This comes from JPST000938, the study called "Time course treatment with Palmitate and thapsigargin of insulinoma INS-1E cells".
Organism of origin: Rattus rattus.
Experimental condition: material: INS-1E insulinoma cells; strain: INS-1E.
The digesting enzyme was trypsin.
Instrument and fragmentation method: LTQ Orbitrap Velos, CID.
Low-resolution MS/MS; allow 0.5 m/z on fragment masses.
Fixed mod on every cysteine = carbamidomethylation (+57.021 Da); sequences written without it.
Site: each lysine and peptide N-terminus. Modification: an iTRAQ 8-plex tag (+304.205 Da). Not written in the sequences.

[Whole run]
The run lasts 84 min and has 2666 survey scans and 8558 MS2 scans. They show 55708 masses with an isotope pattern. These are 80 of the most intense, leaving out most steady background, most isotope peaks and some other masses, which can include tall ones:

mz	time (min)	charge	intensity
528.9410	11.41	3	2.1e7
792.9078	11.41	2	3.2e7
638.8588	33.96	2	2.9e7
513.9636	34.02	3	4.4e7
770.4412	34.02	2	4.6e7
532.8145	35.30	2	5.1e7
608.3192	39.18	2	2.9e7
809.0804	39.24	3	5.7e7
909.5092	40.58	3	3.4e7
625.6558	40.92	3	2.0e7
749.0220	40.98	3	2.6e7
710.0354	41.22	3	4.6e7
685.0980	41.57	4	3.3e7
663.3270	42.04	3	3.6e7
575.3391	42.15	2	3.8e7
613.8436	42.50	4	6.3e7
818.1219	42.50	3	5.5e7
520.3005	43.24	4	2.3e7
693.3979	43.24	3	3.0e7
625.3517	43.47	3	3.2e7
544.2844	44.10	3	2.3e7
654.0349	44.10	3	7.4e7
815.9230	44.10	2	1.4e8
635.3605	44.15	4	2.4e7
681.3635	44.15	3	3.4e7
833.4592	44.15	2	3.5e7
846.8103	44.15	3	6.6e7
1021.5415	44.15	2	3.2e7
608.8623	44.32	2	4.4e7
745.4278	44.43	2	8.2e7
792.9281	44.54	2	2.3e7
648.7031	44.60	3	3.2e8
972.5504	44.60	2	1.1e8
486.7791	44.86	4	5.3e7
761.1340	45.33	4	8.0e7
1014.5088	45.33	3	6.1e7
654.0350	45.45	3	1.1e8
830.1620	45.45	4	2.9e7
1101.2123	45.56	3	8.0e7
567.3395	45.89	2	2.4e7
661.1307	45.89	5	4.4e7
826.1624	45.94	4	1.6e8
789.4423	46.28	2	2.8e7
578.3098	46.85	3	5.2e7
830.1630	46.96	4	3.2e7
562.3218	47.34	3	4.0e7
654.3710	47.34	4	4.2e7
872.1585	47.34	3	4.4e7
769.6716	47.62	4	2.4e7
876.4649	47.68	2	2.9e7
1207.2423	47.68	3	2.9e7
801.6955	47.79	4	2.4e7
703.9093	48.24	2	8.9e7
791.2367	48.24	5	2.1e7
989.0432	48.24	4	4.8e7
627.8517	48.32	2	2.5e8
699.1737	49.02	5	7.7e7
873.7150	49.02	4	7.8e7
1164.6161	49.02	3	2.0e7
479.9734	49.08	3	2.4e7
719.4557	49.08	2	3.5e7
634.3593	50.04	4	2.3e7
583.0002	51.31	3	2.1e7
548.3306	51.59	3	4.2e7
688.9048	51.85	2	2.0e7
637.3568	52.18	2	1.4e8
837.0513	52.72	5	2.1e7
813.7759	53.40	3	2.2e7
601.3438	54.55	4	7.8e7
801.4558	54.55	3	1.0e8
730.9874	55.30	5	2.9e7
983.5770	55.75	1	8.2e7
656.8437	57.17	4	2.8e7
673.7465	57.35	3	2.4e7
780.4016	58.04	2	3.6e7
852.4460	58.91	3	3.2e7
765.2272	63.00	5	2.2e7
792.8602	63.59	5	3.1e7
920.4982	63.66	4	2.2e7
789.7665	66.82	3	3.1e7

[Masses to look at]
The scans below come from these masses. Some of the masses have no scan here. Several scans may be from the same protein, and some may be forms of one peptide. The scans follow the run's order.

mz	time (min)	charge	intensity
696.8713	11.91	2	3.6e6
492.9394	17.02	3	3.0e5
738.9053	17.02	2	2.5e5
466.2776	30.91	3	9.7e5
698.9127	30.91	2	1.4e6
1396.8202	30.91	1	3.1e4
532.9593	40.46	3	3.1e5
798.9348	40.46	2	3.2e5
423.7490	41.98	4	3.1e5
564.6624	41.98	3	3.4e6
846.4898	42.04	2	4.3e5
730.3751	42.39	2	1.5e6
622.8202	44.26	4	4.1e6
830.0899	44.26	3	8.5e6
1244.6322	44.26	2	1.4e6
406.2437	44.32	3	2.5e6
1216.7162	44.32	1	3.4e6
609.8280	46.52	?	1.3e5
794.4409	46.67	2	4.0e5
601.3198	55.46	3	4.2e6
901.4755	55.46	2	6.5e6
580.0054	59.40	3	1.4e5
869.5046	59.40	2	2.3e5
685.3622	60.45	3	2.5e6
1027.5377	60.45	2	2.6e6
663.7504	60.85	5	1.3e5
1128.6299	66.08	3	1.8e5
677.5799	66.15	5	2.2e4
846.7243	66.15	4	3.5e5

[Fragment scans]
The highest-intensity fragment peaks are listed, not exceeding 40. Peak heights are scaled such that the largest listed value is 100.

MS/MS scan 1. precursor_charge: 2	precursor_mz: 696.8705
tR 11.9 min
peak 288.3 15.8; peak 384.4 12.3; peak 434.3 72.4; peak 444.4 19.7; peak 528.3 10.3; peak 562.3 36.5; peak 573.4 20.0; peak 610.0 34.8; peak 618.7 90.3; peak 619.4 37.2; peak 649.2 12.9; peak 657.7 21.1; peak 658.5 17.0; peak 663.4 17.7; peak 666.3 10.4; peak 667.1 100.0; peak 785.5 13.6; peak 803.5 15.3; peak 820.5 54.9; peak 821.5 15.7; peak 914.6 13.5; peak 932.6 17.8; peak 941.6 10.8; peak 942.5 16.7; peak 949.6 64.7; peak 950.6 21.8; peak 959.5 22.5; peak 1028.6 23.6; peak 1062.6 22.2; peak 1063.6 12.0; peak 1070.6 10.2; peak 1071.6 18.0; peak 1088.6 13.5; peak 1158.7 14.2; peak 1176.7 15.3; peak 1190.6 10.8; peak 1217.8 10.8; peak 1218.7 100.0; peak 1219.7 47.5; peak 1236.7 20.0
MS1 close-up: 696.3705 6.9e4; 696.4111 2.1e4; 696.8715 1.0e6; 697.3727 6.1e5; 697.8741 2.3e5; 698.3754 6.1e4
Fragment assignments:
mz,ion
434.3,b1
444.4,y3
562.3,b2
573.4,y4
610.0,b7++
663.4,a3
803.5,b4-NH3
820.5,b4
821.5,b4 isotope
941.6,y7-H2O
942.5,y7-NH3
949.6,b5
950.6,b5 isotope
959.5,y7
1062.6,b6
1063.6,b6 isotope
1218.7,b7
1219.7,b7 isotope
Putative peptide: EQEEELRR
Match confidence: 0.80
From: Hepatoma-derived growth factor-related protein 2 (Hdgfl2, Q925G1, Rattus norvegicus), if the peptide is right

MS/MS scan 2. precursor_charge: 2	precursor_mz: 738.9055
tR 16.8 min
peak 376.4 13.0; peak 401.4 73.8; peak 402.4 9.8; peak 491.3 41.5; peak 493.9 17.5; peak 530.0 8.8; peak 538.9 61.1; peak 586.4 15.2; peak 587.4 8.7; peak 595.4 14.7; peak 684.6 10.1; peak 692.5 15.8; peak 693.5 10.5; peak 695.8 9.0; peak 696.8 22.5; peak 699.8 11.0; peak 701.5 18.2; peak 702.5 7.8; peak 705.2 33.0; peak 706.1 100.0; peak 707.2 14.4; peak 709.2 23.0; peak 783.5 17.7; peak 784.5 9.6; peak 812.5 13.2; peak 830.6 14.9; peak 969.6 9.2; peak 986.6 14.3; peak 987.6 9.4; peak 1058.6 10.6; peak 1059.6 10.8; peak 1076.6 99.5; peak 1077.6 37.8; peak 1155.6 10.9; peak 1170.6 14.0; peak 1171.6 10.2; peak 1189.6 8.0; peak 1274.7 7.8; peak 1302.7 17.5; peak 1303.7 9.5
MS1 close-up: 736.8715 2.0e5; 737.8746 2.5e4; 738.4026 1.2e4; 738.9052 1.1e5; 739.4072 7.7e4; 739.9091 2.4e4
Fragment assignments:
mz,ion
376.4,b1
401.4,y3
402.4,y3 isotope
491.3,b2
493.9,y8++
538.9,b7++
587.4,y5
595.4,b8++
701.5,y6
702.5,y6 isotope
812.5,y7-H2O
830.6,y7
969.6,y8-NH3
986.6,y8
987.6,y8 isotope
1058.6,b7-H2O
1059.6,b7-NH3
1076.6,b7
1077.6,b7 isotope
1189.6,b8
1274.7,a9
1302.7,b9
1303.7,b9 isotope
Putative peptide: ADRENADIIR
Match confidence: 0.99
From: ATPase family AAA domain-containing protein 3A (Atad3a, Q3KRE0, Rattus norvegicus)

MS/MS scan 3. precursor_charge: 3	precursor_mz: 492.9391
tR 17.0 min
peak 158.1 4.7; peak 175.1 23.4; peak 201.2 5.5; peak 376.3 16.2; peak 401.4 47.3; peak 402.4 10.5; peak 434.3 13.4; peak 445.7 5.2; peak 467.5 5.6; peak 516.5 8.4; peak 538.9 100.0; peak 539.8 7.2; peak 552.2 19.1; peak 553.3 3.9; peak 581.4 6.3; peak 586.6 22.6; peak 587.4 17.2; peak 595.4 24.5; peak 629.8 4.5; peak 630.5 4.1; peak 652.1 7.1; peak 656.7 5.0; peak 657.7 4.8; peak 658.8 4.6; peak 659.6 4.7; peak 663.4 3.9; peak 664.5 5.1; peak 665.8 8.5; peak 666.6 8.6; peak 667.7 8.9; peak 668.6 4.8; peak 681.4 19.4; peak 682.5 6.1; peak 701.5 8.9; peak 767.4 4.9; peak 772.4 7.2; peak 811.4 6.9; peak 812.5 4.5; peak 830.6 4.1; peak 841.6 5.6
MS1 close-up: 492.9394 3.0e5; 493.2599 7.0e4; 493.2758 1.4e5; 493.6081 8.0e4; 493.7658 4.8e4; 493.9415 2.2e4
Same neutral mass as scan 2, in a different charge state and at about the same time. Shared peaks include scan 2's b1, b7++, b8++, y3, y6 and y7.
Fragment assignments:
mz,ion
158.1,y1-NH3
175.1,y1
201.2,y3++
376.3,b1
401.4,y3
402.4,y3 isotope
516.5,y4
538.9,b7++
586.6,b8-H2O++
595.4,b8++
630.5,b3-NH3
652.1,b9++
701.5,y6
830.6,y7
Putative peptide: ADRENADIIR
Match confidence: 0.99
From: ATPase family AAA domain-containing protein 3A (Atad3a, Q3KRE0, Rattus norvegicus)

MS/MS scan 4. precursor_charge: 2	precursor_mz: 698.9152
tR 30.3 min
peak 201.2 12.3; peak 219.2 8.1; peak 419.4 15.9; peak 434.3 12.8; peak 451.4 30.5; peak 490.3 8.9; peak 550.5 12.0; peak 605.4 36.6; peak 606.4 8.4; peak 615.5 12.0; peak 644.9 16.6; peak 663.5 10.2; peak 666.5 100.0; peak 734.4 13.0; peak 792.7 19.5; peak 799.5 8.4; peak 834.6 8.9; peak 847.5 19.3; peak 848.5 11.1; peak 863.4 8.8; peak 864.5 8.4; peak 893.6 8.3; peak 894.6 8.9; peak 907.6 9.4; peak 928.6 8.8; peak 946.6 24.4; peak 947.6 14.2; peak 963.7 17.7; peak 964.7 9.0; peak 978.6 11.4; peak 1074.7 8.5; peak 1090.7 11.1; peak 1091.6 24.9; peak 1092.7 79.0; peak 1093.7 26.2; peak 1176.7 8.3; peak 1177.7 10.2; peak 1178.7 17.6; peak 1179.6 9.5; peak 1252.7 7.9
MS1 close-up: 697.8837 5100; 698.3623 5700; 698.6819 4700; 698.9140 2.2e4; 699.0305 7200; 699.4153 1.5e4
Fragment assignments:
mz,ion
419.4,b1
434.3,y1-NH3
451.4,y1
490.3,b2
550.5,y2
605.4,b3
606.4,b3 isotope
663.5,y3
734.4,b4
792.7,y4
847.5,b5
848.5,b5 isotope
907.6,y5
928.6,b6-H2O
946.6,b6
947.6,b6 isotope
978.6,y6
Putative peptide: NADELVK
Match confidence: 0.99
From: T-complex protein 1 subunit alpha (Tcp1, P28480, Rattus norvegicus)

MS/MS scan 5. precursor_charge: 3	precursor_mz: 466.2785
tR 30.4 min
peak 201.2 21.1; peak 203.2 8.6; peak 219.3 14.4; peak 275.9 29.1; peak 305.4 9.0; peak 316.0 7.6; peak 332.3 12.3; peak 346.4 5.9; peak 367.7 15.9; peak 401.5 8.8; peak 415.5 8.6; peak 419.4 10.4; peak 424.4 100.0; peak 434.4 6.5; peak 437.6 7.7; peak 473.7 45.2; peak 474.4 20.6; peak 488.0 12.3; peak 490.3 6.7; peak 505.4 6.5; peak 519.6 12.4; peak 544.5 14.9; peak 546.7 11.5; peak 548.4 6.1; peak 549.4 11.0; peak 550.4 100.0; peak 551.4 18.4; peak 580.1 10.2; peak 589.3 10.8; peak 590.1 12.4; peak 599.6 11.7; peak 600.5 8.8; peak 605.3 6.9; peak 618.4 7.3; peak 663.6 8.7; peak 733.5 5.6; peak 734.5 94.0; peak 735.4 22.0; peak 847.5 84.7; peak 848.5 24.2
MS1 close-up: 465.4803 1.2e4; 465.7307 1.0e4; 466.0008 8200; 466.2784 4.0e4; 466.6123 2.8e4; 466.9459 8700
Same neutral mass as scan 4, in a different charge state and at about the same time. Recurring here: that scan's b1, b2, b3, b4, b5, y2 and y3.
Fragment assignments:
mz,ion
275.9,y2++
332.3,y3++
367.7,b4++
415.5,b5-H2O++
419.4,b1
424.4,b5++
434.4,y1-NH3
473.7,b6++
490.3,b2
550.4,y2
551.4,y2 isotope
605.3,b3
663.6,y3
734.5,b4
735.4,b4 isotope
847.5,b5
848.5,b5 isotope
Putative peptide: NADELVK
Match confidence: 0.95
From: T-complex protein 1 subunit alpha (Tcp1, P28480, Rattus norvegicus)

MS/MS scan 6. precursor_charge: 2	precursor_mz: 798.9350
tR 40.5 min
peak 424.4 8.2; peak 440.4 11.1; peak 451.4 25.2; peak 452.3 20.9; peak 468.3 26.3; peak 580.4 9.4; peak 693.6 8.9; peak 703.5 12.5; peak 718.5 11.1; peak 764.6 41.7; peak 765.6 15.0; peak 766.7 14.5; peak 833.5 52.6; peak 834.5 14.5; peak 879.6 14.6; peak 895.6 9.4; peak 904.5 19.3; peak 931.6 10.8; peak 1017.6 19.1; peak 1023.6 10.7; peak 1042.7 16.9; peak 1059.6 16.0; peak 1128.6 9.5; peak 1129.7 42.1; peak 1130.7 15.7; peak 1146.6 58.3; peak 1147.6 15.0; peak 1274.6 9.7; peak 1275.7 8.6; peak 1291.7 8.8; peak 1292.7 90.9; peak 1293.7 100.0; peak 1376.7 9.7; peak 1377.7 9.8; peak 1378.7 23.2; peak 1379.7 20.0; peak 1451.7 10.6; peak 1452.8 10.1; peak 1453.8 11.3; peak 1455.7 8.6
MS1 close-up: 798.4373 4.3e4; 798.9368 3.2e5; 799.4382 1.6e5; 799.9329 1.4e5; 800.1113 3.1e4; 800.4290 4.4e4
Fragment assignments:
mz,ion
440.4,a1
451.4,y1
468.3,b1
580.4,y2
693.6,y3
718.5,b3
764.6,y4
765.6,y4 isotope
833.5,b4
834.5,b4 isotope
879.6,y5
904.5,b5
1017.6,b6
1042.7,y6
1128.6,b7-H2O
1129.7,y7
1130.7,y7 isotope
1146.6,b7
1147.6,b7 isotope
Putative peptide: YSYDALEK
Match confidence: 0.99
From: Endoplasmic reticulum transmembrane helix translocase (Atp13a1, A6KAB6, Rattus norvegicus)

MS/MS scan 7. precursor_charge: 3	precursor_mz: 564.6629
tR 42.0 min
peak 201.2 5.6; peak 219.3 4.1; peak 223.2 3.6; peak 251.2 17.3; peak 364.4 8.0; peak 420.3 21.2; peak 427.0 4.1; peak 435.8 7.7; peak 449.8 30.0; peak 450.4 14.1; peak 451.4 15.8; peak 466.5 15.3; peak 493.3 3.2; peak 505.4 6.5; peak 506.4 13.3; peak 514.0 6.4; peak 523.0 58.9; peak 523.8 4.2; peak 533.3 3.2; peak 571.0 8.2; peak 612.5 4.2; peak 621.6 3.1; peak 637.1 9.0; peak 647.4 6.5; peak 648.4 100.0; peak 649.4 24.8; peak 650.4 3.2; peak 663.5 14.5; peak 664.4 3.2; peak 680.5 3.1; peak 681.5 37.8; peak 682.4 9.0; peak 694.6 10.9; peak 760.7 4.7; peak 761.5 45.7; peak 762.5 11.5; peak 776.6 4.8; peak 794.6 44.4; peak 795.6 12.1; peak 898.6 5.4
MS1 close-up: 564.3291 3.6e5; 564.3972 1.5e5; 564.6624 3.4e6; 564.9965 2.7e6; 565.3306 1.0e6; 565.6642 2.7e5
Fragment assignments:
mz,ion
420.3,b1
449.8,b5++
451.4,y1
466.5,y5++
505.4,a2
506.4,b6++
514.0,y6-H2O++
523.0,y6++
533.3,b2
571.0,b7++
612.5,b8-H2O++
621.6,b8++
637.1,y8++
648.4,b3
649.4,b3 isotope
663.5,y3-H2O
681.5,y3
682.4,y3 isotope
761.5,b4
762.5,b4 isotope
776.6,y4-H2O
794.6,y4
795.6,y4 isotope
898.6,b5
Putative peptide: DIDLHLETK
Match confidence: 0.99
From: Transmembrane protein 161B (Tmem161b, A0A8I5Y238, Rattus norvegicus)

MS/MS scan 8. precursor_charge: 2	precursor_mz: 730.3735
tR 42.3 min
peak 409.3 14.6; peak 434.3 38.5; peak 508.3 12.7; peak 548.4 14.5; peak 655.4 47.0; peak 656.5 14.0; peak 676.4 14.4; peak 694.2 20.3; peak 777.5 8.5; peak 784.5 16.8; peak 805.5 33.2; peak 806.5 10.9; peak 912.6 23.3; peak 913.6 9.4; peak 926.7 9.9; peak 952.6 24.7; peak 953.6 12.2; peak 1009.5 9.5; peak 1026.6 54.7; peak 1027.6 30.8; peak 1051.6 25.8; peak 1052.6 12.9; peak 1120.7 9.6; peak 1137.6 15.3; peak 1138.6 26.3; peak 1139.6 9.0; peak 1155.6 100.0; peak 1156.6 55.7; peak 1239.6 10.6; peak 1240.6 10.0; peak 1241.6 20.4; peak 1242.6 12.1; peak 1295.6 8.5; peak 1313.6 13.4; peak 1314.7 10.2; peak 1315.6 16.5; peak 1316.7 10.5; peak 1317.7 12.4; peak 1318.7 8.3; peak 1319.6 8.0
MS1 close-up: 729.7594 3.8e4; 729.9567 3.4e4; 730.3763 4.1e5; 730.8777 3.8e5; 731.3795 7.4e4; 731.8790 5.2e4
Fragment assignments:
mz,ion
409.3,y3
434.3,b1
508.3,y4
548.4,b2
655.4,y5
656.5,y5 isotope
676.4,b3
777.5,a4
784.5,y6
805.5,b4
806.5,b4 isotope
912.6,y7
913.6,y7 isotope
952.6,b5
953.6,b5 isotope
1009.5,y8-NH3
1026.6,y8
1027.6,y8 isotope
1051.6,b6
1052.6,b6 isotope
1120.7,b7-H2O
1138.6,b7
1139.6,b7 isotope
Putative peptide: ENQEFVSFR
Match confidence: 0.99
From: Glioblastoma amplified sequence (Nipsnap2, Q5RK08, Rattus norvegicus)

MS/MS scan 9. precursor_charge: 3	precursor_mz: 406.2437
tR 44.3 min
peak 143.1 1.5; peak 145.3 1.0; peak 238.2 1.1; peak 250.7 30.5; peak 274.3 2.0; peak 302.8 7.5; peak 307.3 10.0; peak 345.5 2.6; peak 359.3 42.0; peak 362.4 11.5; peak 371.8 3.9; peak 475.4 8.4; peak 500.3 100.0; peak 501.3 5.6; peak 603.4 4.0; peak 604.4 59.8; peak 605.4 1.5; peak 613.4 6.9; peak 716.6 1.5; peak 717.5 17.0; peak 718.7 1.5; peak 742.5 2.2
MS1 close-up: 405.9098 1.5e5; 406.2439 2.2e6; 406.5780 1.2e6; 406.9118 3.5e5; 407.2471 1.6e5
Fragment assignments:
mz,ion
250.7,y4++
274.3,y2
302.8,b3++
307.3,y5++
359.3,b4++
362.4,b1
371.8,y6++
475.4,b2
500.3,y4
501.3,y4 isotope
604.4,b3
605.4,b3 isotope
613.4,y5
717.5,b4
718.7,b4 isotope
742.5,y6
Putative peptide: GIEIPEVR
Match confidence: 0.99
From: Dihydrolipoyl dehydrogenase, mitochondrial (Dld, Q6P6R2, Rattus norvegicus)

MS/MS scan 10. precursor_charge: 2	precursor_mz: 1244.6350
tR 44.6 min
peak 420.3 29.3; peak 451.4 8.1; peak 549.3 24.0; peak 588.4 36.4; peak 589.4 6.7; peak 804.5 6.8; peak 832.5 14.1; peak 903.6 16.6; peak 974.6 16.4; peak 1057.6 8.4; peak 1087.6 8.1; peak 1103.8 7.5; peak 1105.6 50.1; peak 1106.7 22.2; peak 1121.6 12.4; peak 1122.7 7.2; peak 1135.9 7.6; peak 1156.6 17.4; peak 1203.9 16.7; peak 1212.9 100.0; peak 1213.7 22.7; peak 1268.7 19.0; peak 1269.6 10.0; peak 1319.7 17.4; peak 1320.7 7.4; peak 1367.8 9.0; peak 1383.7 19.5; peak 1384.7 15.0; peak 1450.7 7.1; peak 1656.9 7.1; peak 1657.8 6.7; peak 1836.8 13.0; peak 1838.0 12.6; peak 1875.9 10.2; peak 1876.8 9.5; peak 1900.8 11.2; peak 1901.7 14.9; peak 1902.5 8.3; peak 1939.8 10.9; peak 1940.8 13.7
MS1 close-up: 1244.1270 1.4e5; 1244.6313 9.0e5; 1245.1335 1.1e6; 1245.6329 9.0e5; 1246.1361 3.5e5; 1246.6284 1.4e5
Fragment assignments:
mz,ion
420.3,b1
451.4,y1
549.3,b2
588.4,y2
589.4,y2 isotope
804.5,a5
832.5,b5
903.6,b6
974.6,b7
1087.6,y7-H2O
1105.6,y7
1106.7,y7 isotope
1121.6,b8
1122.7,b8 isotope
1268.7,y8
1269.6,y8 isotope
1367.8,y9
1383.7,b10
1384.7,b10 isotope
1656.9,y12
1657.8,y12 isotope
Putative peptide: DEPSVAAM[Oxidation]VYPFTGDHK
Match confidence: 0.99
From: ATP-citrate synthase (Acly, P16638, Rattus norvegicus)

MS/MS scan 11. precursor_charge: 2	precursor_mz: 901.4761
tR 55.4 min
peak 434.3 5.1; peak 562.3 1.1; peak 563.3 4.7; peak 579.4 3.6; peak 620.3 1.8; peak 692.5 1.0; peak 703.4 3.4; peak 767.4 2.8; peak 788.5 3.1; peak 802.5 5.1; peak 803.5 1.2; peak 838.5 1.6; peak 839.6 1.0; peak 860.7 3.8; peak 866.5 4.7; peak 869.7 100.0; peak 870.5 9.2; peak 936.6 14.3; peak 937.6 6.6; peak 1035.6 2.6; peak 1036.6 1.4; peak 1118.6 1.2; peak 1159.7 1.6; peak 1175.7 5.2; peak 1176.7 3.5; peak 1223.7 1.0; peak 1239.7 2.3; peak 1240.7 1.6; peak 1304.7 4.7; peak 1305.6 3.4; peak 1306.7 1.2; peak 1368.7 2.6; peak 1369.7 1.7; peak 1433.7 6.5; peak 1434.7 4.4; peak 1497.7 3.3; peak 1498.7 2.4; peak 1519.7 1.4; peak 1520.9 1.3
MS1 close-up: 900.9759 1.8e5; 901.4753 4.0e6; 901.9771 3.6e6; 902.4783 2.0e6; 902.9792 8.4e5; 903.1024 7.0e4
Fragment assignments:
mz,ion
434.3,b1
563.3,b2
579.4,y5
620.3,b3
767.4,b4
866.5,b5
936.6,y8
937.6,y8 isotope
1035.6,y9
1036.6,y9 isotope
1223.7,b8
1239.7,y11
1240.7,y11 isotope
1368.7,y12
1369.7,y12 isotope
Putative peptide: EEGM[Oxidation]VPFIFVGTR
Match confidence: 0.99
From: FMR1 autosomal homolog 2 (Fxr2, A0A8J8YNR6, Rattus norvegicus)

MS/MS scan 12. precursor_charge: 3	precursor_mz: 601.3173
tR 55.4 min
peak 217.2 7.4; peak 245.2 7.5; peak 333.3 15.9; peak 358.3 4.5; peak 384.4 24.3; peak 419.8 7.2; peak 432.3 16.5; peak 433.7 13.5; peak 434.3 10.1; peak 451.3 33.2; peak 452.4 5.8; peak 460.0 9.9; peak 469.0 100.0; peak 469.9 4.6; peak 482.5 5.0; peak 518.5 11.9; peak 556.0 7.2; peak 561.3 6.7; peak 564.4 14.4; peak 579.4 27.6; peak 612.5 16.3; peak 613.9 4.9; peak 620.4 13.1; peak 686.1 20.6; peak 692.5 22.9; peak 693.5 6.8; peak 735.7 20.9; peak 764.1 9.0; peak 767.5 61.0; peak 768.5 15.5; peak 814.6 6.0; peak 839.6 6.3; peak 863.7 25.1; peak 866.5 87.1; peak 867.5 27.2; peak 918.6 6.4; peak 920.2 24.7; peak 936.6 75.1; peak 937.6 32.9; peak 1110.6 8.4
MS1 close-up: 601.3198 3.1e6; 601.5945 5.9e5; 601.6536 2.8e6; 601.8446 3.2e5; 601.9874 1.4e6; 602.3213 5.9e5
Same neutral mass as scan 11, in a different charge state and at about the same time. Shared peaks include that scan's b1, b4, b5, y5 and y8.
Fragment assignments:
mz,ion
333.3,y3
384.4,b4++
432.3,y4
434.3,b1
460.0,y8-H2O++
469.0,y8++
482.5,b6++
518.5,y9++
556.0,b7++
561.3,y5-H2O
579.4,y5
612.5,b8++
620.4,b3 or y11++
686.1,b9++
692.5,y6
693.5,y6 isotope
735.7,b10++
764.1,b11++
767.5,b4
768.5,b4 isotope
814.6,b12++
839.6,y7
866.5,b5
867.5,b5 isotope
918.6,y8-H2O
936.6,y8
937.6,y8 isotope
1110.6,b7
Putative peptide: EEGM[Oxidation]VPFIFVGTR
Match confidence: 0.99
From: FMR1 autosomal homolog 2 (Fxr2, A0A8J8YNR6, Rattus norvegicus)

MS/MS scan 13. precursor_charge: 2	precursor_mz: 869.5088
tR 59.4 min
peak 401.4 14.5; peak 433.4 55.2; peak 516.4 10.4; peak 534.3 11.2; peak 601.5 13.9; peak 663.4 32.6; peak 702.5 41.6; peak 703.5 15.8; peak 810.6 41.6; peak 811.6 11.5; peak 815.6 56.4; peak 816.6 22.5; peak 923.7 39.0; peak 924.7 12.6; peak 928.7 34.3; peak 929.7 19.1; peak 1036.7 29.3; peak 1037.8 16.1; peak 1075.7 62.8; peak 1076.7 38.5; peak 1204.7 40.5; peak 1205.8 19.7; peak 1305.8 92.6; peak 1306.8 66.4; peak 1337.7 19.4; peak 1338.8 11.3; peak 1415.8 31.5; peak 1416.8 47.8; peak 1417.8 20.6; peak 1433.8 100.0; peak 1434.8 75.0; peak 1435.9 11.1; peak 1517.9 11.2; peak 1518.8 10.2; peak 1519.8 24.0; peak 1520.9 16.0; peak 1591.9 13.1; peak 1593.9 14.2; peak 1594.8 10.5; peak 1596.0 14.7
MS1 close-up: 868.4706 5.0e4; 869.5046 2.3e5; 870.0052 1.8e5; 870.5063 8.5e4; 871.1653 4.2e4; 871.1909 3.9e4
Fragment assignments:
mz,ion
401.4,y3
433.4,b1
516.4,b2-H2O
534.3,b2
601.5,y5
663.4,b3
702.5,y6
703.5,y6 isotope
810.6,b4
811.6,b4 isotope
815.6,y7
816.6,y7 isotope
923.7,b5
924.7,b5 isotope
928.7,y8
929.7,y8 isotope
1036.7,b6
1037.8,b6 isotope
1075.7,y9
1076.7,y9 isotope
1204.7,y10
1205.8,y10 isotope
1305.8,y11
1306.8,y11 isotope
1337.7,b9
1338.8,b9 isotope
1433.8,b10-NH3
1434.8,b10-NH3 isotope
Putative peptide: QTEFIITAEILR
Match confidence: 0.99
From: Tuberin (Tsc2, P49816, Rattus norvegicus)

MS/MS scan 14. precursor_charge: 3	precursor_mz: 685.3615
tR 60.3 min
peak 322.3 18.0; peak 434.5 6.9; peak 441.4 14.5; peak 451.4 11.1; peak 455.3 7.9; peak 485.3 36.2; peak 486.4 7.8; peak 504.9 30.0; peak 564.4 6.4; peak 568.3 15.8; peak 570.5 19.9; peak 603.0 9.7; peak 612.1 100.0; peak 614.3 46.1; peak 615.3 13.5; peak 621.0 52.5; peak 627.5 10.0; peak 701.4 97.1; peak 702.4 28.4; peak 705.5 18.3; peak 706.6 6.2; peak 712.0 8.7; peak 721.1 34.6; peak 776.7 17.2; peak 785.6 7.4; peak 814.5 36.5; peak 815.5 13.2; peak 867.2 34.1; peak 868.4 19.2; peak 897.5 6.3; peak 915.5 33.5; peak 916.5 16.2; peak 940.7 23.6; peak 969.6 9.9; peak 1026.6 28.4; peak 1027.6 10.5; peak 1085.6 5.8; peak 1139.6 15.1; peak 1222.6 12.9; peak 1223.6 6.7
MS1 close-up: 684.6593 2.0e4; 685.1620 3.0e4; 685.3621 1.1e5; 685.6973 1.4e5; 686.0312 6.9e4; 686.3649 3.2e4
Fragment assignments:
mz,ion
322.3,y2
434.5,b1
485.3,y3
486.4,y3 isotope
504.9,b7-H2O++
564.4,a3
570.5,b8++
612.1,b9-H2O++
614.3,y4
615.3,y4 isotope
621.0,b9++
701.4,y5
702.4,y5 isotope
705.5,b4
706.6,b4 isotope
712.0,b11-H2O++
721.1,b11++
776.7,b12-H2O++
785.6,b12++
814.5,y6
815.5,y6 isotope
867.2,b13++
897.5,y7-H2O
915.5,y7
916.5,y7 isotope
940.7,b14++
969.6,b6
1026.6,b7
1027.6,b7 isotope
1085.6,y9
1139.6,b8
1222.6,b9-H2O
1223.6,b9-H2O isotope
Putative peptide: EASIYTGITLSEYFR
Match confidence: 0.99
From: V-type proton ATPase catalytic subunit A (Atp6v1a, A0A1W2Q641, Rattus norvegicus)

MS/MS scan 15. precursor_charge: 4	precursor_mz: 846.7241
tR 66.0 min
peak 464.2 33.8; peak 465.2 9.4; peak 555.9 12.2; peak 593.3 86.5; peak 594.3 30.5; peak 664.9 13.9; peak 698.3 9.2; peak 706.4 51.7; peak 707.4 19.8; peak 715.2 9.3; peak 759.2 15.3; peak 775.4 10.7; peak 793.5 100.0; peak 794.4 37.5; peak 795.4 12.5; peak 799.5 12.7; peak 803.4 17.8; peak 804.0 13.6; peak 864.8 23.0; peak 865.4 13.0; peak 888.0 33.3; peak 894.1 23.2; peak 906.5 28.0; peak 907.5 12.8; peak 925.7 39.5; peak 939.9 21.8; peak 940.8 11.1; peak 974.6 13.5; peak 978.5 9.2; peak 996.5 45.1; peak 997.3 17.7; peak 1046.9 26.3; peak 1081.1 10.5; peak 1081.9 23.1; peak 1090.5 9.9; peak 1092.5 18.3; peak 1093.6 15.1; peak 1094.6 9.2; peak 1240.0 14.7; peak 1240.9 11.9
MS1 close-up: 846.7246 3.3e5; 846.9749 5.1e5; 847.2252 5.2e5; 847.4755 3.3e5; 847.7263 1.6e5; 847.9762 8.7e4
Fragment assignments:
mz,ion
464.2,y3
465.2,y3 isotope
555.9,b4++
593.3,y4
594.3,y4 isotope
706.4,y5
707.4,y5 isotope
775.4,y6-H2O
793.5,y6
794.4,y6 isotope
906.5,y7
907.5,y7 isotope
939.9,b11++
996.5,b12++
1046.9,b13++
1090.5,b14++
1092.5,y9
1093.6,y9 isotope
1240.0,b17++
Putative peptide: LIKFPEIM[Oxidation]APLLTSIDAISLECER
Match confidence: 0.99
From: Mevalonate kinase (Mvk, P17256, Rattus norvegicus)

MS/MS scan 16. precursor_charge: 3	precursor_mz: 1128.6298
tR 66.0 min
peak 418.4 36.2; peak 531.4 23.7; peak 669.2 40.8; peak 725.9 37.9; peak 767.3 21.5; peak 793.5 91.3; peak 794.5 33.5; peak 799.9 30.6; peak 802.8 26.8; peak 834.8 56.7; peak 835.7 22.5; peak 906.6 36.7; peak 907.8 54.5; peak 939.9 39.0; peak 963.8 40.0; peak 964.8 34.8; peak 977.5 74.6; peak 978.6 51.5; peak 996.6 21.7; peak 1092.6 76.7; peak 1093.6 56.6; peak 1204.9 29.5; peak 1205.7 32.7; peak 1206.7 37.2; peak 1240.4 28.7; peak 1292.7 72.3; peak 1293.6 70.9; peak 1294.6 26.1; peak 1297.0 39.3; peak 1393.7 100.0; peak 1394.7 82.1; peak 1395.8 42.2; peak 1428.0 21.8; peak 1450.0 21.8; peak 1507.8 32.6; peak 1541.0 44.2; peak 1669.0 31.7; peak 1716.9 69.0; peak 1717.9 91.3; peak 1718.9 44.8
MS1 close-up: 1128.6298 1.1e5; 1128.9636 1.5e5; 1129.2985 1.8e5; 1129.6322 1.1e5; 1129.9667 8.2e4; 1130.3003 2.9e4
Same neutral mass as scan 15, at another charge and at about the same time. The peaks in common include scan 15's b11++, y6, y7 and y9.
Fragment assignments:
mz,ion
418.4,b1
531.4,b2
669.2,b6++
793.5,y6
794.5,y6 isotope
834.8,b9++
906.6,y7
939.9,b11++
963.8,b3
977.5,y8
978.6,y8 isotope
1092.6,y9
1093.6,y9 isotope
1205.7,y10
1292.7,y11
1293.6,y11 isotope
1393.7,y12
1394.7,y12 isotope
1450.0,b7
1541.0,b22++
1716.9,y15
1717.9,y15 isotope
Putative peptide: LIKFPEIM[Oxidation]APLLTSIDAISLECER
Match confidence: 0.99
From: Mevalonate kinase (Mvk, P17256, Rattus norvegicus)

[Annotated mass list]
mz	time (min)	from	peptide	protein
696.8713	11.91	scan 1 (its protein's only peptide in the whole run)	EQEEELRR (uncertain)	Hdgfl2, if the peptide is right (rests on one peptide)
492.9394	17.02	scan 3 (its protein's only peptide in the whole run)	ADRENADIIR	Atad3a (rests on one peptide)
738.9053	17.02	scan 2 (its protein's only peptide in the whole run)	ADRENADIIR	Atad3a (rests on one peptide)
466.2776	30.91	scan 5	NADELVK	Tcp1
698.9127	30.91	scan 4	NADELVK	Tcp1
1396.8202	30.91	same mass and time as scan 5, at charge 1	NADELVK	Tcp1
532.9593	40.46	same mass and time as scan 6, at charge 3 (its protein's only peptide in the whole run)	YSYDALEK	Atp13a1 (rests on one peptide)
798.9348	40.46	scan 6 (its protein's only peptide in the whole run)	YSYDALEK	Atp13a1 (rests on one peptide)
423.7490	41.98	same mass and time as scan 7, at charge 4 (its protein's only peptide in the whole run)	DIDLHLETK	Tmem161b (rests on one peptide)
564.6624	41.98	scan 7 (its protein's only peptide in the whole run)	DIDLHLETK	Tmem161b (rests on one peptide)
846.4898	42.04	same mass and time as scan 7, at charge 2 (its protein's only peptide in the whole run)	DIDLHLETK	Tmem161b (rests on one peptide)
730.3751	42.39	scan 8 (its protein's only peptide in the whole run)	ENQEFVSFR	Nipsnap2 (rests on one peptide)
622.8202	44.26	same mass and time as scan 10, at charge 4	DEPSVAAM[Oxidation]VYPFTGDHK	Acly
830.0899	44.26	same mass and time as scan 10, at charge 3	DEPSVAAM[Oxidation]VYPFTGDHK	Acly
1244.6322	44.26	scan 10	DEPSVAAM[Oxidation]VYPFTGDHK	Acly
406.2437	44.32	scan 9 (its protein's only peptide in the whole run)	GIEIPEVR	Dld (rests on one peptide)
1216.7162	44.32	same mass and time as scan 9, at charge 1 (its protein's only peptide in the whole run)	GIEIPEVR	Dld (rests on one peptide)
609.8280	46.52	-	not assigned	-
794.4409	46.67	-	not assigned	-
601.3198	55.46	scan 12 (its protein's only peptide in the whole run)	EEGM[Oxidation]VPFIFVGTR	Fxr2 (rests on one peptide)
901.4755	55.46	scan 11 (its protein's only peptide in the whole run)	EEGM[Oxidation]VPFIFVGTR	Fxr2 (rests on one peptide)
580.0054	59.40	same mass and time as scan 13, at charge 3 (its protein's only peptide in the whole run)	QTEFIITAEILR	Tsc2 (rests on one peptide)
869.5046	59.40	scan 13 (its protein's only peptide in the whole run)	QTEFIITAEILR	Tsc2 (rests on one peptide)
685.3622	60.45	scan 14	EASIYTGITLSEYFR	Atp6v1a
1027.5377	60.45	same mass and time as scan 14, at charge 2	EASIYTGITLSEYFR	Atp6v1a
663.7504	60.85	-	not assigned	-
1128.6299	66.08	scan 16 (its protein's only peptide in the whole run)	LIKFPEIM[Oxidation]APLLTSIDAISLECER	Mvk (rests on one peptide)
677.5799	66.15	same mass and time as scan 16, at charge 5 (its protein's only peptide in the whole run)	LIKFPEIM[Oxidation]APLLTSIDAISLECER	Mvk (rests on one peptide)
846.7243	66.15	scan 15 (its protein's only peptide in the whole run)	LIKFPEIM[Oxidation]APLLTSIDAISLECER	Mvk (rests on one peptide)